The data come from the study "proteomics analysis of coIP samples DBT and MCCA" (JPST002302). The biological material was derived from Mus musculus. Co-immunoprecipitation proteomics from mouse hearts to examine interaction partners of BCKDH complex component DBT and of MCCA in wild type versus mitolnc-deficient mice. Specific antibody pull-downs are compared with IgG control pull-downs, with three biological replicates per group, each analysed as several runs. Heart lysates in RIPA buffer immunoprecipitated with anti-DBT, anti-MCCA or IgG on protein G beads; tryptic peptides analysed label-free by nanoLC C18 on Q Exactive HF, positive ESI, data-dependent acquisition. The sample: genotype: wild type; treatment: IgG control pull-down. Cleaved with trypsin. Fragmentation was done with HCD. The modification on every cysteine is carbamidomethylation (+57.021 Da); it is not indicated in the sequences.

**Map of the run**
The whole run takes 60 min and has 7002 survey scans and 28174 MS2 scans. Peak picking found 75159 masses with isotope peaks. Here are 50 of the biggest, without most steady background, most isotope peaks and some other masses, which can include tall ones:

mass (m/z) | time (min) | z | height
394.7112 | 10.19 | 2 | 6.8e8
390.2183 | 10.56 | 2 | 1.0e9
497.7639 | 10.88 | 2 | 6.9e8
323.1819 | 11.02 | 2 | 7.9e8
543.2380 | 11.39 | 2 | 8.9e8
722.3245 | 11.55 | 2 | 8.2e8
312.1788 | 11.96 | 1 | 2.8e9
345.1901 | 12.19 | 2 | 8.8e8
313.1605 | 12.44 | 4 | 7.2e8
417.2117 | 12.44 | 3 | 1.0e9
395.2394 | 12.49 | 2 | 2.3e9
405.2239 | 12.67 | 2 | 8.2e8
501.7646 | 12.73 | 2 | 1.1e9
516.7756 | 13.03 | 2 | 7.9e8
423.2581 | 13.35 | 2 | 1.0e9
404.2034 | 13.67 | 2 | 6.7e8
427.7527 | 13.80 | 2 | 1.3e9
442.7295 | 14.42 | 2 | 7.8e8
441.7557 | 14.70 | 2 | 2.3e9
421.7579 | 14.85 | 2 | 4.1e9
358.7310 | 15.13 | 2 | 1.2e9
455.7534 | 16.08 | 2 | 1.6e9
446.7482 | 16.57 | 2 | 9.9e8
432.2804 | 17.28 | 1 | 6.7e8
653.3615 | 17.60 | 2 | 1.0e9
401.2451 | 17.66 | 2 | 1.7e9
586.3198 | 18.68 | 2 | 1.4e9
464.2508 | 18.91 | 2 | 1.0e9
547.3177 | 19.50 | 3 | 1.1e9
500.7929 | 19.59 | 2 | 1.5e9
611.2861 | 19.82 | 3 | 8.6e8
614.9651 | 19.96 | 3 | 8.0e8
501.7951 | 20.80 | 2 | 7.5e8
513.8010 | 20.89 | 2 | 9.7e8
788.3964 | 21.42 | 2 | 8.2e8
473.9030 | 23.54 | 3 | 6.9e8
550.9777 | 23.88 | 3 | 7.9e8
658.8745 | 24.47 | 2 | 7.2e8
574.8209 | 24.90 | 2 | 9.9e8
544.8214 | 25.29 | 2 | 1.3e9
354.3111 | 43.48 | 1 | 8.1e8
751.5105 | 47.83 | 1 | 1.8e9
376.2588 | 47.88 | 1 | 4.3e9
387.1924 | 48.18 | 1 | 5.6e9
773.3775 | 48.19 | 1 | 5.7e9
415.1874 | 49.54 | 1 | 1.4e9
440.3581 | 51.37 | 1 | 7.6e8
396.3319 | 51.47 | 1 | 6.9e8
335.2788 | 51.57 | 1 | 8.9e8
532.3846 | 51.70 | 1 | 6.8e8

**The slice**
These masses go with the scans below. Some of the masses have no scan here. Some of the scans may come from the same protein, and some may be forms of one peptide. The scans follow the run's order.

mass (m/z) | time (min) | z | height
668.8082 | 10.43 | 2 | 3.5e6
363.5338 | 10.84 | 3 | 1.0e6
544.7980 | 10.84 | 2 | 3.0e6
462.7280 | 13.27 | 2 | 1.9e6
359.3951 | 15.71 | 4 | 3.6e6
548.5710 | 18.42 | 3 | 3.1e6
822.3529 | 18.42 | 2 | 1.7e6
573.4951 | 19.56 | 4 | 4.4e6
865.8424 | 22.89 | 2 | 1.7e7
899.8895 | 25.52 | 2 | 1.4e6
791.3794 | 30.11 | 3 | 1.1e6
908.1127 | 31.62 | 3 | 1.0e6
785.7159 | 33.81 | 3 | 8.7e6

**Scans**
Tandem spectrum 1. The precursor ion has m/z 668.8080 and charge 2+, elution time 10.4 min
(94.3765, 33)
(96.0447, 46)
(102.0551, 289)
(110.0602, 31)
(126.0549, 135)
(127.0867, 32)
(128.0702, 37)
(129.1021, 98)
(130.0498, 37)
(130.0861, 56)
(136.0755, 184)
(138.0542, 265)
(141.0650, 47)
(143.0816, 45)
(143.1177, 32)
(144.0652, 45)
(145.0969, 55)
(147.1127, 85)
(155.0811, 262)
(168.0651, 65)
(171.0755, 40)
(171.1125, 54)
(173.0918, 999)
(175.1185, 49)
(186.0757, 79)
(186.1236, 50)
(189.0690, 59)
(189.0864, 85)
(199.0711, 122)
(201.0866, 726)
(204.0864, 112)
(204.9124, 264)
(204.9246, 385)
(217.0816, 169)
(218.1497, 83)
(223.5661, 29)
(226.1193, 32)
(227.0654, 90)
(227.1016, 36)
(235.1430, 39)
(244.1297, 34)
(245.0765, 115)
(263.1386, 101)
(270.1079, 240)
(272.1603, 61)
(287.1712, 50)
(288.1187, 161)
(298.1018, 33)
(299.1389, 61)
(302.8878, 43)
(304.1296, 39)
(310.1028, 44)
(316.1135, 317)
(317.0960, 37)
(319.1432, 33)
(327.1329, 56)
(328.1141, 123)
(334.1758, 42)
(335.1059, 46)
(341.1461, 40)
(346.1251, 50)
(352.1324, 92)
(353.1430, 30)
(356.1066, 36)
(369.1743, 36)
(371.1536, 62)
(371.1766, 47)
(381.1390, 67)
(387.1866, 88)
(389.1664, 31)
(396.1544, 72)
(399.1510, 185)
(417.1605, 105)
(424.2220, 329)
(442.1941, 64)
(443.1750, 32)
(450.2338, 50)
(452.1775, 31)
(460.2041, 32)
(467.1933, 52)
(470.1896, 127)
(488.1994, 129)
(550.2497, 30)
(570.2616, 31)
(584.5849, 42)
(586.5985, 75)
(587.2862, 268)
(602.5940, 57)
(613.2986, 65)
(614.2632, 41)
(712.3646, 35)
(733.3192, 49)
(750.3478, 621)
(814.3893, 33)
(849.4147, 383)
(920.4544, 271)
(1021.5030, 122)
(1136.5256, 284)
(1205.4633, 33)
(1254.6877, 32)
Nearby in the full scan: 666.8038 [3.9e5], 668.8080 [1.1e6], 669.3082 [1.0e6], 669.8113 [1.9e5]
Top candidate: Q[+0.9840]ADTGTVCATSPK [25%]
Source protein: Obscurin (Obscn, A2AAJ9), if the peptide is right
Ions assigned:
147.1127,y1
920.4544,y9
1021.5030,y10
1136.5256,y11
201.0866,b2
316.1135,b3
417.1605,b4
129.1021,y1-H2O
130.0861,y1-NH3
298.1018,b3-H2O
399.1510,b4-H2O
102.0551,a1
173.0918,a2
288.1187,a3
389.1664,a4

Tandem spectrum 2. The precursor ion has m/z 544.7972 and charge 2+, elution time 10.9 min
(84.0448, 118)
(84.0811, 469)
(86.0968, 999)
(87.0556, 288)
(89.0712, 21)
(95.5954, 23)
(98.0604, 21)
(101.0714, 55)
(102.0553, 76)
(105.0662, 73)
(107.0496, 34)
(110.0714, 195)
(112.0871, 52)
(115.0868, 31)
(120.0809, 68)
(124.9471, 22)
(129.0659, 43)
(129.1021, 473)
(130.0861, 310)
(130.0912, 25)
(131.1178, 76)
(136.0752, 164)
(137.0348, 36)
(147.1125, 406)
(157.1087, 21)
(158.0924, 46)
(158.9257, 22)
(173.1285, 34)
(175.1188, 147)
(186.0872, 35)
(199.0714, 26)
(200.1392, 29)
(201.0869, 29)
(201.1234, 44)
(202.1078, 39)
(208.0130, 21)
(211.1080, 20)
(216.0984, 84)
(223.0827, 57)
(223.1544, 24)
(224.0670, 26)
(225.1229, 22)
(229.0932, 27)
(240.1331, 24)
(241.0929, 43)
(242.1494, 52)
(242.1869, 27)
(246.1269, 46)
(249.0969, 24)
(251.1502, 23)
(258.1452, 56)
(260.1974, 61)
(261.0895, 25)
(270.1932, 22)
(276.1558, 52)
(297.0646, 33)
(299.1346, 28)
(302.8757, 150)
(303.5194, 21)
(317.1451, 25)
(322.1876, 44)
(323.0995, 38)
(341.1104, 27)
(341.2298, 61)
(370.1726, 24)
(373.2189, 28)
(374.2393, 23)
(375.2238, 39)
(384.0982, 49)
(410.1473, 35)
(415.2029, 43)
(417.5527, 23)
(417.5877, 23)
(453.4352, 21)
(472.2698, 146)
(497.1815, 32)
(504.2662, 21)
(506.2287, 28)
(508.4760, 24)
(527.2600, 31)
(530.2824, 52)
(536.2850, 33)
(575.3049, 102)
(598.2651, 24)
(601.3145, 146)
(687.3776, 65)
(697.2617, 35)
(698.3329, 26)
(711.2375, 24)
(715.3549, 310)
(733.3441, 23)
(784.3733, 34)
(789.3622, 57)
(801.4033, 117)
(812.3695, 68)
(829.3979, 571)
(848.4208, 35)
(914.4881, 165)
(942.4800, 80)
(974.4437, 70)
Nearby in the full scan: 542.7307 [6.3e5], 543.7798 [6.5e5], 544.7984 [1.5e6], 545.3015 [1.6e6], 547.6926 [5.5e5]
Top candidate: RLAMENNIK [99%]
Source protein: Lipoamide acyltransferase component of branched-chain alpha-keto acid dehydrogenase complex, mitochondrial (Dbt, P53395)
Ions assigned:
147.1125,y1
260.1974,y2
374.2393,y3
270.1932,b2
341.2298,b3
472.2698,b4
601.3145,b5
715.3549,b6
829.3979,b7
415.2029,b7++
942.4800,b8
129.1021,y1-H2O
130.0861,y1-NH3
242.1869,y2-H2O
698.3329,b6-NH3
812.3695,b7-NH3
801.4033,a7
914.4881,a8
536.2850,p-NH3++
229.0932,int. NN
261.0895,int. ME
84.0448,Imm-E-H2O
84.0811,Imm-K-NH3
86.0968,Imm-L/I
87.0556,Imm-N
102.0553,Imm-E
112.0871,Imm-R-NH3

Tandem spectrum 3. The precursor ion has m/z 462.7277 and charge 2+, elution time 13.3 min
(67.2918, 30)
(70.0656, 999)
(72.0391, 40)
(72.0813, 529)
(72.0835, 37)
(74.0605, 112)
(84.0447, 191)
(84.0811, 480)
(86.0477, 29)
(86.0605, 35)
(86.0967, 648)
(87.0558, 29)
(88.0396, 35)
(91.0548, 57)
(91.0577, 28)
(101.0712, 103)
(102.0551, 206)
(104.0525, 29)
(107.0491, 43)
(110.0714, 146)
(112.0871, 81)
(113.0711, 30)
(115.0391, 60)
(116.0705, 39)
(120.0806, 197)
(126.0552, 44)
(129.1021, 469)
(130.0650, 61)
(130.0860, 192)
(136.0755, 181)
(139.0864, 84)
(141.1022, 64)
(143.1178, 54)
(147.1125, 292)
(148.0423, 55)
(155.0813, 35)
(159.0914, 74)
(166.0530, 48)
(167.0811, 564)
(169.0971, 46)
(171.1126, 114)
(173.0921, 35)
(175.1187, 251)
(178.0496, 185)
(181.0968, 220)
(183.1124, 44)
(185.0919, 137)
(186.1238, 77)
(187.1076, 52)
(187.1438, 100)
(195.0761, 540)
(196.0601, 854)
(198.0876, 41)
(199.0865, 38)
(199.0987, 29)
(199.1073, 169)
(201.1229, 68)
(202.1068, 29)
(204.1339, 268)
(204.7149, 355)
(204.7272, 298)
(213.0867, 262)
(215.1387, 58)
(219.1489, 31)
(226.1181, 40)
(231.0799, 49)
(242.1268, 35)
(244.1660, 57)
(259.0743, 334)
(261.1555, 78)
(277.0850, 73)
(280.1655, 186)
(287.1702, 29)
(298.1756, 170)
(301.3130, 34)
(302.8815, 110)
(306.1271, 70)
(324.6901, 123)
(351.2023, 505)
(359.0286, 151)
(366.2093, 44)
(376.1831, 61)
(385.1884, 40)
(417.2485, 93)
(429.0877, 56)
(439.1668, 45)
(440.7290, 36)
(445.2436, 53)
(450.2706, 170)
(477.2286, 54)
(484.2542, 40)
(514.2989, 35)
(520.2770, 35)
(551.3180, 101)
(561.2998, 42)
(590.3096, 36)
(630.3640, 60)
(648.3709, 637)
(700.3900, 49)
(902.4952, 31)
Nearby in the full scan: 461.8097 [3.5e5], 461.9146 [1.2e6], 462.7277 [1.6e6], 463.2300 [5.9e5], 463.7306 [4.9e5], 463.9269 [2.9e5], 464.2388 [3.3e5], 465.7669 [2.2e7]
Top candidate: EM[+15.9949]PTVFGK [99%]
Source protein: EH domain-containing protein 2 (Ehd2, Q8BH64)
Ions assigned:
147.1125,y1
204.1339,y2
351.2023,y3
450.2706,y4
551.3180,y5
648.3709,y6
324.6901,y6++
277.0850,b2
129.1021,y1-H2O
130.0860,y1-NH3
186.1238,y2-H2O
187.1076,y2-NH3
630.3640,y6-H2O
213.0867,b2-CH4SO
259.0743,b2-H2O
102.0551,a1
280.1655,int. PTV-H2O
298.1756,int. PTV
445.2436,int. PTVF
70.0656,Imm-P
72.0813,Imm-V
74.0605,Imm-T
84.0447,Imm-E-H2O
84.0811,Imm-K-NH3
104.0525,Imm-M
120.0806,Imm-F

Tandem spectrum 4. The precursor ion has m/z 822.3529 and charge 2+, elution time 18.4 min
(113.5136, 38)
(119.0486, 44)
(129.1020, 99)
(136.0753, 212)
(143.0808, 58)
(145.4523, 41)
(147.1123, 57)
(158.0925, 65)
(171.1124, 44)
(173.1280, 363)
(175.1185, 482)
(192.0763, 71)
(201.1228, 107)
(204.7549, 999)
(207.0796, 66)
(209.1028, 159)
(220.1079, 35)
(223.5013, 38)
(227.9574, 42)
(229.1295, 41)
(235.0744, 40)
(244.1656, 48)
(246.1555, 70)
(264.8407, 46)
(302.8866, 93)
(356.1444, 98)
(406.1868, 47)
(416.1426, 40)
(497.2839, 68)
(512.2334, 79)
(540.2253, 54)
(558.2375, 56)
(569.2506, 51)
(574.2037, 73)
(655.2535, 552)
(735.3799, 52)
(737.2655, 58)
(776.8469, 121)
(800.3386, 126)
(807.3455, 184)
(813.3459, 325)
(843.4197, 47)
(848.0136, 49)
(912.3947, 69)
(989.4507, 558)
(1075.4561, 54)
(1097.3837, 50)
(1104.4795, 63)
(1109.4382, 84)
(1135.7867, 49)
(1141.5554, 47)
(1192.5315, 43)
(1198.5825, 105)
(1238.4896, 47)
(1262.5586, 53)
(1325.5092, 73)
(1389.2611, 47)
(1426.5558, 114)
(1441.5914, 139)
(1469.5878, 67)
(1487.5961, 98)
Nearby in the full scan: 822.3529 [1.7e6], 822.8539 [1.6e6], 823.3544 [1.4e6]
Top candidate: SLTSEDSAVYYCAR, carrying a sodium ion in place of a proton (+21.982 Da) at an undetermined site [90%]
Source protein: Igh protein (Igh, Q6PJB2) (or a close relative)
Ions assigned:
175.1185,y1
246.1555,y2
406.1868,y3
569.2506,y4
989.4507,y8
1104.4795,y9
201.1228,b2
540.2253,b5
655.2535,b6
912.3947,b9
1075.4561,b10
1469.5878,b13
158.0925,y1-NH3
229.1295,y2-NH3
1325.5092,y11-NH3
1426.5558,y12-NH3
173.1280,a2
512.2334,a5
1441.5914,a13
813.3459,p-H2O++
171.1124,int. AV
136.0753,Imm-Y

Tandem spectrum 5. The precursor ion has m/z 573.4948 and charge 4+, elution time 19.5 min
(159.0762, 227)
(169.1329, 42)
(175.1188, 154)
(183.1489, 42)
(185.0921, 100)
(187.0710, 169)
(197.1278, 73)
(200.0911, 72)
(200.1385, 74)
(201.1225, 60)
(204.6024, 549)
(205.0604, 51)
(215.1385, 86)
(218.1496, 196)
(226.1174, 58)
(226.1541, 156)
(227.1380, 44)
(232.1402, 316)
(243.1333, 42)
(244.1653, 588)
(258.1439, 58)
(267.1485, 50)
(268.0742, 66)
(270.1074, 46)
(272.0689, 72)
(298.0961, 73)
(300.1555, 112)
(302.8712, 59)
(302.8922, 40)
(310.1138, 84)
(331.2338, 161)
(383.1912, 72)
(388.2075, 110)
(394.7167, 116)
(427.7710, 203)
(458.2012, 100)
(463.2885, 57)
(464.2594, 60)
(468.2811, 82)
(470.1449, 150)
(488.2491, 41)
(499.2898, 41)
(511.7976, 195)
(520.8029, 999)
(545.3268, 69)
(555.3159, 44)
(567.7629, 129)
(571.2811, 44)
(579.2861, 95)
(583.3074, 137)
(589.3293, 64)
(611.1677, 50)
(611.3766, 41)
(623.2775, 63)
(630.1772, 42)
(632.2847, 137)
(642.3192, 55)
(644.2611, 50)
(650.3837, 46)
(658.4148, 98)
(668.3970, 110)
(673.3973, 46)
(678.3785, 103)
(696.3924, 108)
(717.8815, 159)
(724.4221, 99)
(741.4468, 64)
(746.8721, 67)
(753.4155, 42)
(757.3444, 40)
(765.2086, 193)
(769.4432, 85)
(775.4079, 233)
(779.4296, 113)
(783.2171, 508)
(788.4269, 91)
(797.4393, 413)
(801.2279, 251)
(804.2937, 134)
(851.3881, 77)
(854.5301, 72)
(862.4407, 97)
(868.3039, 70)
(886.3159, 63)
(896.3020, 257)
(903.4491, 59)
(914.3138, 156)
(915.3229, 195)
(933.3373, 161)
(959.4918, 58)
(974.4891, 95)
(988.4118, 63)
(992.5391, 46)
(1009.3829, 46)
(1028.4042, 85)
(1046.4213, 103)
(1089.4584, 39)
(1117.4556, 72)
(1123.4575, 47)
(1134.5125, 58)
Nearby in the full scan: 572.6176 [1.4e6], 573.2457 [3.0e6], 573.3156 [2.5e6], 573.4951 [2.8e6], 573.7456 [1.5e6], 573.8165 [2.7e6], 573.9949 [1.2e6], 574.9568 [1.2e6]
Top candidate: [+43.0058]-ECCHGDLLECADDRADLAK [35%]
Source protein: Albumin (ALB, P02769, Bos taurus), a common contaminant, if the peptide is right
Ions assigned:
218.1496,y2
331.2338,y3
673.3973,y6
788.4269,y7
394.7167,y7++
903.4491,y8
974.4891,y9
1134.5125,y10
567.7629,y10++
632.2847,y11++
630.1772,b4
200.1385,y2-H2O
201.1225,y2-NH3
499.2898,y5-H2O
623.2775,y11-H2O++

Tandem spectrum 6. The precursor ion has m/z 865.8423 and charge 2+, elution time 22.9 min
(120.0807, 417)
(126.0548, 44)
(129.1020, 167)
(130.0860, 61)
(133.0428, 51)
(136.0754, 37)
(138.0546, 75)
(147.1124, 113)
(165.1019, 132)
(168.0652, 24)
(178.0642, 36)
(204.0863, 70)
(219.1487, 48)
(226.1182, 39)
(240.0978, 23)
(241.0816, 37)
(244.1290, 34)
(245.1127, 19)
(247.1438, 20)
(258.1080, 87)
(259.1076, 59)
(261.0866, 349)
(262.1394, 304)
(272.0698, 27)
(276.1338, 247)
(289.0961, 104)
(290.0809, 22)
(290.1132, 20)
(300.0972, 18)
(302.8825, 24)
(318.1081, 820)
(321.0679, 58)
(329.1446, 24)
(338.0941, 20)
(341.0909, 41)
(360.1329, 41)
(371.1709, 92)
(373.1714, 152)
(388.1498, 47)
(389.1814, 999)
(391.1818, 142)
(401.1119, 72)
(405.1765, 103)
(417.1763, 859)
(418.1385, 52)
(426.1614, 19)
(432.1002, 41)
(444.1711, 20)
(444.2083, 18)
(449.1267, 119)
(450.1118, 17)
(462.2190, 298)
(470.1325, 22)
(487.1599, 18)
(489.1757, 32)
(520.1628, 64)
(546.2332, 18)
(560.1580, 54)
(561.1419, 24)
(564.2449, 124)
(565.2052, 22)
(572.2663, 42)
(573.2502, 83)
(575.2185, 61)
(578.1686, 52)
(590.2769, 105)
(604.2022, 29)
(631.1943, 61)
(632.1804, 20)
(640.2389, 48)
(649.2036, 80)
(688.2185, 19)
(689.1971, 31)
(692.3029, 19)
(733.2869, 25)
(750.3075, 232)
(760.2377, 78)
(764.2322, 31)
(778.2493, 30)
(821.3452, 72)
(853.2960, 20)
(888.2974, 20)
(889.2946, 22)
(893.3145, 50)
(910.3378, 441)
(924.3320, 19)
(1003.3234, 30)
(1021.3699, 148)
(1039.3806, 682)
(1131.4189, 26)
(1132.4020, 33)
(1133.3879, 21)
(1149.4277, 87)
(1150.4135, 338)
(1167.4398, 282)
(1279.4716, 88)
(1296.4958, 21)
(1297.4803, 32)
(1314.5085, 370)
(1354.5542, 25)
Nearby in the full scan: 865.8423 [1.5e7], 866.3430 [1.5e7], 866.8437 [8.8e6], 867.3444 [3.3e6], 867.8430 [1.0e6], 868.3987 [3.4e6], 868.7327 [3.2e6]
Top candidate: YN[-17.0265]GVFQECCQAEDK [70%]
Source protein: Albumin (ALB, P02769, Bos taurus), a common contaminant, if the peptide is right
Ions assigned:
147.1124,y1
262.1394,y2
391.1818,y3
462.2190,y4
590.2769,y5
750.3075,y6
910.3378,y7
1039.3806,y8
1167.4398,y9
1314.5085,y10
261.0866,b2
318.1081,b3
417.1763,b4
564.2449,b5
692.3029,b6
821.3452,b7
129.1020,y1-H2O
130.0860,y1-NH3
244.1290,y2-H2O
245.1127,y2-NH3
373.1714,y3-H2O
444.2083,y4-H2O
572.2663,y5-H2O
573.2502,y5-NH3
733.2869,y6-NH3
893.3145,y7-NH3
1021.3699,y8-H2O
1149.4277,y9-H2O
1150.4135,y9-NH3
575.2185,y9-H2O++
1296.4958,y10-H2O
1297.4803,y10-NH3
300.0972,b3-H2O
546.2332,b5-H2O
290.1132,a3
389.1814,a4
219.1487,int. VF-CO
240.0978,int. QE-H2O
247.1438,int. VF
258.1080,int. QE
272.0698,int. EC-H2O
276.1338,int. FQ
289.0961,int. CQ
290.0809,int. EC
321.0679,int. CC
329.1446,int. QAE
360.1329,int. CQA
405.1765,int. FQE
418.1385,int. QEC
432.1002,int. ECC-H2O
444.1711,int. QAED
449.1267,int. CCQ
450.1118,int. ECC
489.1757,int. CQAE
520.1628,int. CCQA
565.2052,int. FQEC
578.1686,int. QECC
120.0807,Imm-F
133.0428,Imm-C(cam)
136.0754,Imm-Y

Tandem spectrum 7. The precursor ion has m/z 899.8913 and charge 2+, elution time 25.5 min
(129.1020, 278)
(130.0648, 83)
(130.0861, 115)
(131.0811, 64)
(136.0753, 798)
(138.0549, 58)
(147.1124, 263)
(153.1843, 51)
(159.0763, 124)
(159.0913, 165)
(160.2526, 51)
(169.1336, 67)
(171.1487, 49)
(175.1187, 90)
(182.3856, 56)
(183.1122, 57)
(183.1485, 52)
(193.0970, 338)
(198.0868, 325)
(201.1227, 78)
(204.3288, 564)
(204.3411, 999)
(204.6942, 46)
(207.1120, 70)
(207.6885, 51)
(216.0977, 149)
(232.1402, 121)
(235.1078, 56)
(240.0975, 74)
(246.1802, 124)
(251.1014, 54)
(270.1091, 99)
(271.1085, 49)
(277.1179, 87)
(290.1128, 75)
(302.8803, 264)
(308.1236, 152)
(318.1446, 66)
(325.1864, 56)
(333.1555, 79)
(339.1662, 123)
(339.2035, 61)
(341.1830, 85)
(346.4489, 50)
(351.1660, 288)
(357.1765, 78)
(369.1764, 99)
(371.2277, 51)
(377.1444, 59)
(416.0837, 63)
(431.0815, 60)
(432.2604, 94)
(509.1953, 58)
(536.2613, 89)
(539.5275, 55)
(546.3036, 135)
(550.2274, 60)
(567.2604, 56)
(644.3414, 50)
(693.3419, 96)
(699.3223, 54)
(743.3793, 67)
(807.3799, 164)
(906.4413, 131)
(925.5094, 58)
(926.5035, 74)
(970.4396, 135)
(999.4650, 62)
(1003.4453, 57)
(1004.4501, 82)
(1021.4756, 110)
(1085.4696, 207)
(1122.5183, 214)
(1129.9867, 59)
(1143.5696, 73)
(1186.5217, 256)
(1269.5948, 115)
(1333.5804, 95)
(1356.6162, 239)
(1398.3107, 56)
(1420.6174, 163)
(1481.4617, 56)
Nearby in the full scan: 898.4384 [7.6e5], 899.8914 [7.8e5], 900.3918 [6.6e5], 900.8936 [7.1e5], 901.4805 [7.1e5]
Top candidate: ASGYSFTDYNM[+15.9949]NWVK [99%]
Source protein: Immunoglobulin heavy variable 1-39 (Ighv1-39, A0A075B5V5)
Ions assigned:
147.1124,y1
246.1802,y2
432.2604,y3
546.3036,y4
693.3419,y5
807.3799,y6
970.4396,y7
1085.4696,y8
1186.5217,y9
1333.5804,y10
1420.6174,y11
159.0763,b2
216.0977,b3
129.1020,y1-H2O
130.0861,y1-NH3
743.3793,y6-CH4SO
906.4413,y7-CH4SO
1021.4756,y8-CH4SO
1122.5183,y9-CH4SO
1269.5948,y10-CH4SO
1356.6162,y11-CH4SO
198.0868,b3-H2O
131.0811,a2
290.1128,int. SGY-H2O
308.1236,int. SGY
136.0753,Imm-Y
159.0913,Imm-W

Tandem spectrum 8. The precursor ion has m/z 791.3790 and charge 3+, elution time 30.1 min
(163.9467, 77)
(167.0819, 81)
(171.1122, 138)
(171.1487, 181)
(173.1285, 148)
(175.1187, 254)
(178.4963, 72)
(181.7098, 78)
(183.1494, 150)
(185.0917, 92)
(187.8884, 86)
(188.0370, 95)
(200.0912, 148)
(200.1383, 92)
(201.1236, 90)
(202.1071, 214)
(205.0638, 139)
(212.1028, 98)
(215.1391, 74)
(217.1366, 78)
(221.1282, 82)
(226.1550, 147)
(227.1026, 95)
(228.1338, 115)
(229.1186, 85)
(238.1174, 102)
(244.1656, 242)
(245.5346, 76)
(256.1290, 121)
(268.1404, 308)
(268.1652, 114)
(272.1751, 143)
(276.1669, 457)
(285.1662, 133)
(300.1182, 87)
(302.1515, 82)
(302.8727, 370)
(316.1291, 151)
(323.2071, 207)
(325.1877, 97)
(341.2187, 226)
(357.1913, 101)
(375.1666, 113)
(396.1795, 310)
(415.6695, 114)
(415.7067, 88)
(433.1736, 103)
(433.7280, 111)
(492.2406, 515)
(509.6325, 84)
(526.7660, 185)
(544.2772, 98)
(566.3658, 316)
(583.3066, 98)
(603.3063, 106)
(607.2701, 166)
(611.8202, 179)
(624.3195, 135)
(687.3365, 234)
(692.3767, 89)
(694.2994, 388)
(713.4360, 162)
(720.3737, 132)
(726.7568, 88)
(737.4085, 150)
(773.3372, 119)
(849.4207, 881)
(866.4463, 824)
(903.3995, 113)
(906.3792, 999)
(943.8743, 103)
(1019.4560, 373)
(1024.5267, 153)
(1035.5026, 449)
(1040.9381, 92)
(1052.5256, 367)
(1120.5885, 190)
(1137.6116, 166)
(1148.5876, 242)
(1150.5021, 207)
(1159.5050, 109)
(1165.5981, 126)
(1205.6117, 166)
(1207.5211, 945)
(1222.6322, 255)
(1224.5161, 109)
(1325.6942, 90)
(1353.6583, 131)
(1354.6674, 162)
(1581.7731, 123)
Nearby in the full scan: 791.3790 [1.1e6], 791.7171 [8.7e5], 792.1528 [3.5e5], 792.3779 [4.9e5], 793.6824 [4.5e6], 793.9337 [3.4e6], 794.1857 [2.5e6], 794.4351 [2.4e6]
Top candidate: QRPGQGLEWIGMIDPSDSETR [99%]
Source protein: IgG1 heavy chain VDJ region (X5J5F7)
Ions assigned:
175.1187,y1
276.1669,y2
492.2406,y4
607.2701,y5
694.2994,y6
396.1795,y7++
906.3792,y8
1019.4560,y9
1150.5021,y10
1207.5211,y11
285.1662,b2
624.3195,b6
737.4085,b7
866.4463,b8
433.7280,b8++
1052.5256,b9
526.7660,b9++
583.3066,b10++
1222.6322,b11
611.8202,b11++
1581.7731,b14
773.3372,y7-H2O
268.1404,b2-NH3
720.3737,b7-NH3
849.4207,b8-NH3
1035.5026,b9-NH3
1148.5876,b10-NH3
1205.6117,b11-NH3
603.3063,b11-NH3++
1024.5267,a9
167.0819,int. PS-H2O
171.1122,int. GL
185.0917,int. PS
201.1236,int. ID-CO
229.1186,int. ID
300.1182,int. DPS
302.1515,int. IGM
316.1291,int. EW
357.1913,int. WIG

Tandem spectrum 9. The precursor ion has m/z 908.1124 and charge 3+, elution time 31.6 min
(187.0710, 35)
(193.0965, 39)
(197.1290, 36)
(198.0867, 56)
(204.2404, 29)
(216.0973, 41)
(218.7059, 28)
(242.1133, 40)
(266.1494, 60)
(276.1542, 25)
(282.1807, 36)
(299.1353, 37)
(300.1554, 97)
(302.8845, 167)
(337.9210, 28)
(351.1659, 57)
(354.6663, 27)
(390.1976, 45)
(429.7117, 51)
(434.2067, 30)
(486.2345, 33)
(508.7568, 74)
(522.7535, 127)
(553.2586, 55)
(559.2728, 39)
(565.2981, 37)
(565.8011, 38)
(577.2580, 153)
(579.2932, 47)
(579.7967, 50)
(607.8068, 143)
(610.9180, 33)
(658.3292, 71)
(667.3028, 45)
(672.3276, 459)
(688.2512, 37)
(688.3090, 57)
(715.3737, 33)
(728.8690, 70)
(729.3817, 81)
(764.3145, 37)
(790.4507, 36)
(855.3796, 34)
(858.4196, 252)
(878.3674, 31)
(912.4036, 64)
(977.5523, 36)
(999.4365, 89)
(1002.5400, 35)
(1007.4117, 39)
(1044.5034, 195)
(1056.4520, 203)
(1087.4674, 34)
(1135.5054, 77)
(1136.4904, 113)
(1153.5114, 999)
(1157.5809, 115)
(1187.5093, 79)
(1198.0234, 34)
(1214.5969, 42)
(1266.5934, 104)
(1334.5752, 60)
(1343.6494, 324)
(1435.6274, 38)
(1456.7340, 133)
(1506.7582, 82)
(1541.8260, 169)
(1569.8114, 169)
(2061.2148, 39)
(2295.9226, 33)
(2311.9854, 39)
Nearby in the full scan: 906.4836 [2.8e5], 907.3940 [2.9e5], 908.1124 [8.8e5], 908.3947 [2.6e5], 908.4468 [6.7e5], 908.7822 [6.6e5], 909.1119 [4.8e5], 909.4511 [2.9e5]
Top candidate: [-17.0265]-QRPGHGLEWIGEILPGSGSTNYNEK [99%]
Source protein: a variant or close relative of Igh protein (Igh, Q6PJB2)
Ions assigned:
276.1542,y2
390.1976,y3
553.2586,y4
667.3028,y5
855.3796,y7
912.4036,y8
999.4365,y9
1056.4520,y10
1153.5114,y11
577.2580,y11++
1266.5934,y12
559.2728,b5
729.3817,b7
858.4196,b8
429.7117,b8++
1044.5034,b9
522.7535,b9++
1157.5809,b10
579.2932,b10++
1214.5969,b11
607.8068,b11++
1343.6494,b12
672.3276,b12++
1456.7340,b13
728.8690,b13++
1569.8114,b14
1135.5054,y11-H2O
1136.4904,y11-NH3
1541.8260,a14
187.0710,int. GE
198.0867,int. TN-H2O
216.0973,int. TN
242.1133,int. PGS
299.1353,int. PGSG
300.1554,int. GLE
486.2345,int. GLEW
579.7967,b10++ isotope

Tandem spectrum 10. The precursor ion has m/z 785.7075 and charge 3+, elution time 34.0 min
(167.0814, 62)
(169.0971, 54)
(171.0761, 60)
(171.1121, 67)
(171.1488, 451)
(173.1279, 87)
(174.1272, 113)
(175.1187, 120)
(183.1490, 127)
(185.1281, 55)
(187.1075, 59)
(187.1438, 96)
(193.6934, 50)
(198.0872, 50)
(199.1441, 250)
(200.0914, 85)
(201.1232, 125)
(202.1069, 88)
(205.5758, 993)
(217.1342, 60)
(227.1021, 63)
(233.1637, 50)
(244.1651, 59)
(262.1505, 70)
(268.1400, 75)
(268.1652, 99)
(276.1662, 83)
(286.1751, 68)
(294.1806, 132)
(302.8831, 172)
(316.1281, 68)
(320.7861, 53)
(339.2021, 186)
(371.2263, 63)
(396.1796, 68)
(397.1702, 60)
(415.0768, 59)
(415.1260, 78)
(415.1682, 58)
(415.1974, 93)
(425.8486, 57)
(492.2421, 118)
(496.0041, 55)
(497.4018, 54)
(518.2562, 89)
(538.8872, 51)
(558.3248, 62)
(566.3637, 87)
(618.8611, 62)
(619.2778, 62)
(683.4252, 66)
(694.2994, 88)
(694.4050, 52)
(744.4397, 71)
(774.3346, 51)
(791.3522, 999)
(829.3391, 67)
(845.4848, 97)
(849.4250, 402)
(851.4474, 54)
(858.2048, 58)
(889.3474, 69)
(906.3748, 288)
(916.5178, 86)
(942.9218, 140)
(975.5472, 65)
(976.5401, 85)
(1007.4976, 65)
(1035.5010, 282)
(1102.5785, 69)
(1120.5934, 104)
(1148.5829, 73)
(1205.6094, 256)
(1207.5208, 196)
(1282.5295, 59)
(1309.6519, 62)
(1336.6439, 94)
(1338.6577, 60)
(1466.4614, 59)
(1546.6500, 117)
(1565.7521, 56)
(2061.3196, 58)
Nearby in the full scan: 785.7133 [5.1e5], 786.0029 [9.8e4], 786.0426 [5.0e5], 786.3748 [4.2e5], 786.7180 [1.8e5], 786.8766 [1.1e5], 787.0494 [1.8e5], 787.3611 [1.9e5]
Relative to scan 8, this peptide measures about 17.01 Da lighter. Recurring here: scan 8's y1, y2, y4, y6, y7++, y8 and y11. Shifted by that mass, divided by the ion's charge: that scan's b8 to 849.4250, b9 to 1035.5010, b9++ to 518.2562, b11 to 1205.6094.
Top candidate: [-17.0265]-QRPGQGLEWIGMIDPSDSETR [99%]
Source protein: IgG1 heavy chain VDJ region (X5J5F7)
Ions assigned:
175.1187,y1
276.1662,y2
492.2421,y4
694.2994,y6
791.3522,y7
396.1796,y7++
906.3748,y8
1207.5208,y11
268.1400,b2
849.4250,b8
1035.5010,b9
518.2562,b9++
1148.5829,b10
1205.6094,b11
1336.6439,b12
889.3474,y8-NH3
1007.4976,a9
1120.5934,a10

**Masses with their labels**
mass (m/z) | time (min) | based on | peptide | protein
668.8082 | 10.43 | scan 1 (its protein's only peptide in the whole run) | Q[+0.9840]ADTGTVCATSPK (only a guess) | Obscn, if the peptide is right (rests on one peptide)
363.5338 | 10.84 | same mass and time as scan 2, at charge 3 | RLAMENNIK | Dbt
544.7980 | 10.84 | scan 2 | RLAMENNIK | Dbt
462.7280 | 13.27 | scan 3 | EM[+15.9949]PTVFGK | Ehd2
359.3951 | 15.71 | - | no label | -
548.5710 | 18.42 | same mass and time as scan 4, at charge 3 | SLTSEDSAVYYCAR + a sodium ion in place of a proton (+21.982 Da) (site open) | Igh (or a close relative)
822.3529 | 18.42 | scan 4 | SLTSEDSAVYYCAR and a sodium ion in place of a proton (+21.982 Da), position not fixed by the fragments | Igh (or a close relative)
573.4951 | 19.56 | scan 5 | [+43.0058]-ECCHGDLLECADDRADLAK (only a guess) | ALB of Bos taurus, a contaminant, if the peptide is right
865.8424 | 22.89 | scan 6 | YN[-17.0265]GVFQECCQAEDK (uncertain) | ALB of Bos taurus, a contaminant, if the peptide is right
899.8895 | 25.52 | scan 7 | ASGYSFTDYNM[+15.9949]NWVK | Ighv1-39
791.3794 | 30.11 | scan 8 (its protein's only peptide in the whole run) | QRPGQGLEWIGMIDPSDSETR | IgG1 heavy chain VDJ region (X5J5F7) (rests on one peptide)
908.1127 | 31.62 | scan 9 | [-17.0265]-QRPGHGLEWIGEILPGSGSTNYNEK | a variant or close relative of Igh
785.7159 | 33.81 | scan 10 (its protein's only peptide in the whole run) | [-17.0265]-QRPGQGLEWIGMIDPSDSETR | IgG1 heavy chain VDJ region (X5J5F7) (rests on one peptide)

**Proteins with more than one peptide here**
- Scans 4 and 9: 2 peptides of Igh protein (Igh, Q6PJB2) or of its close relatives.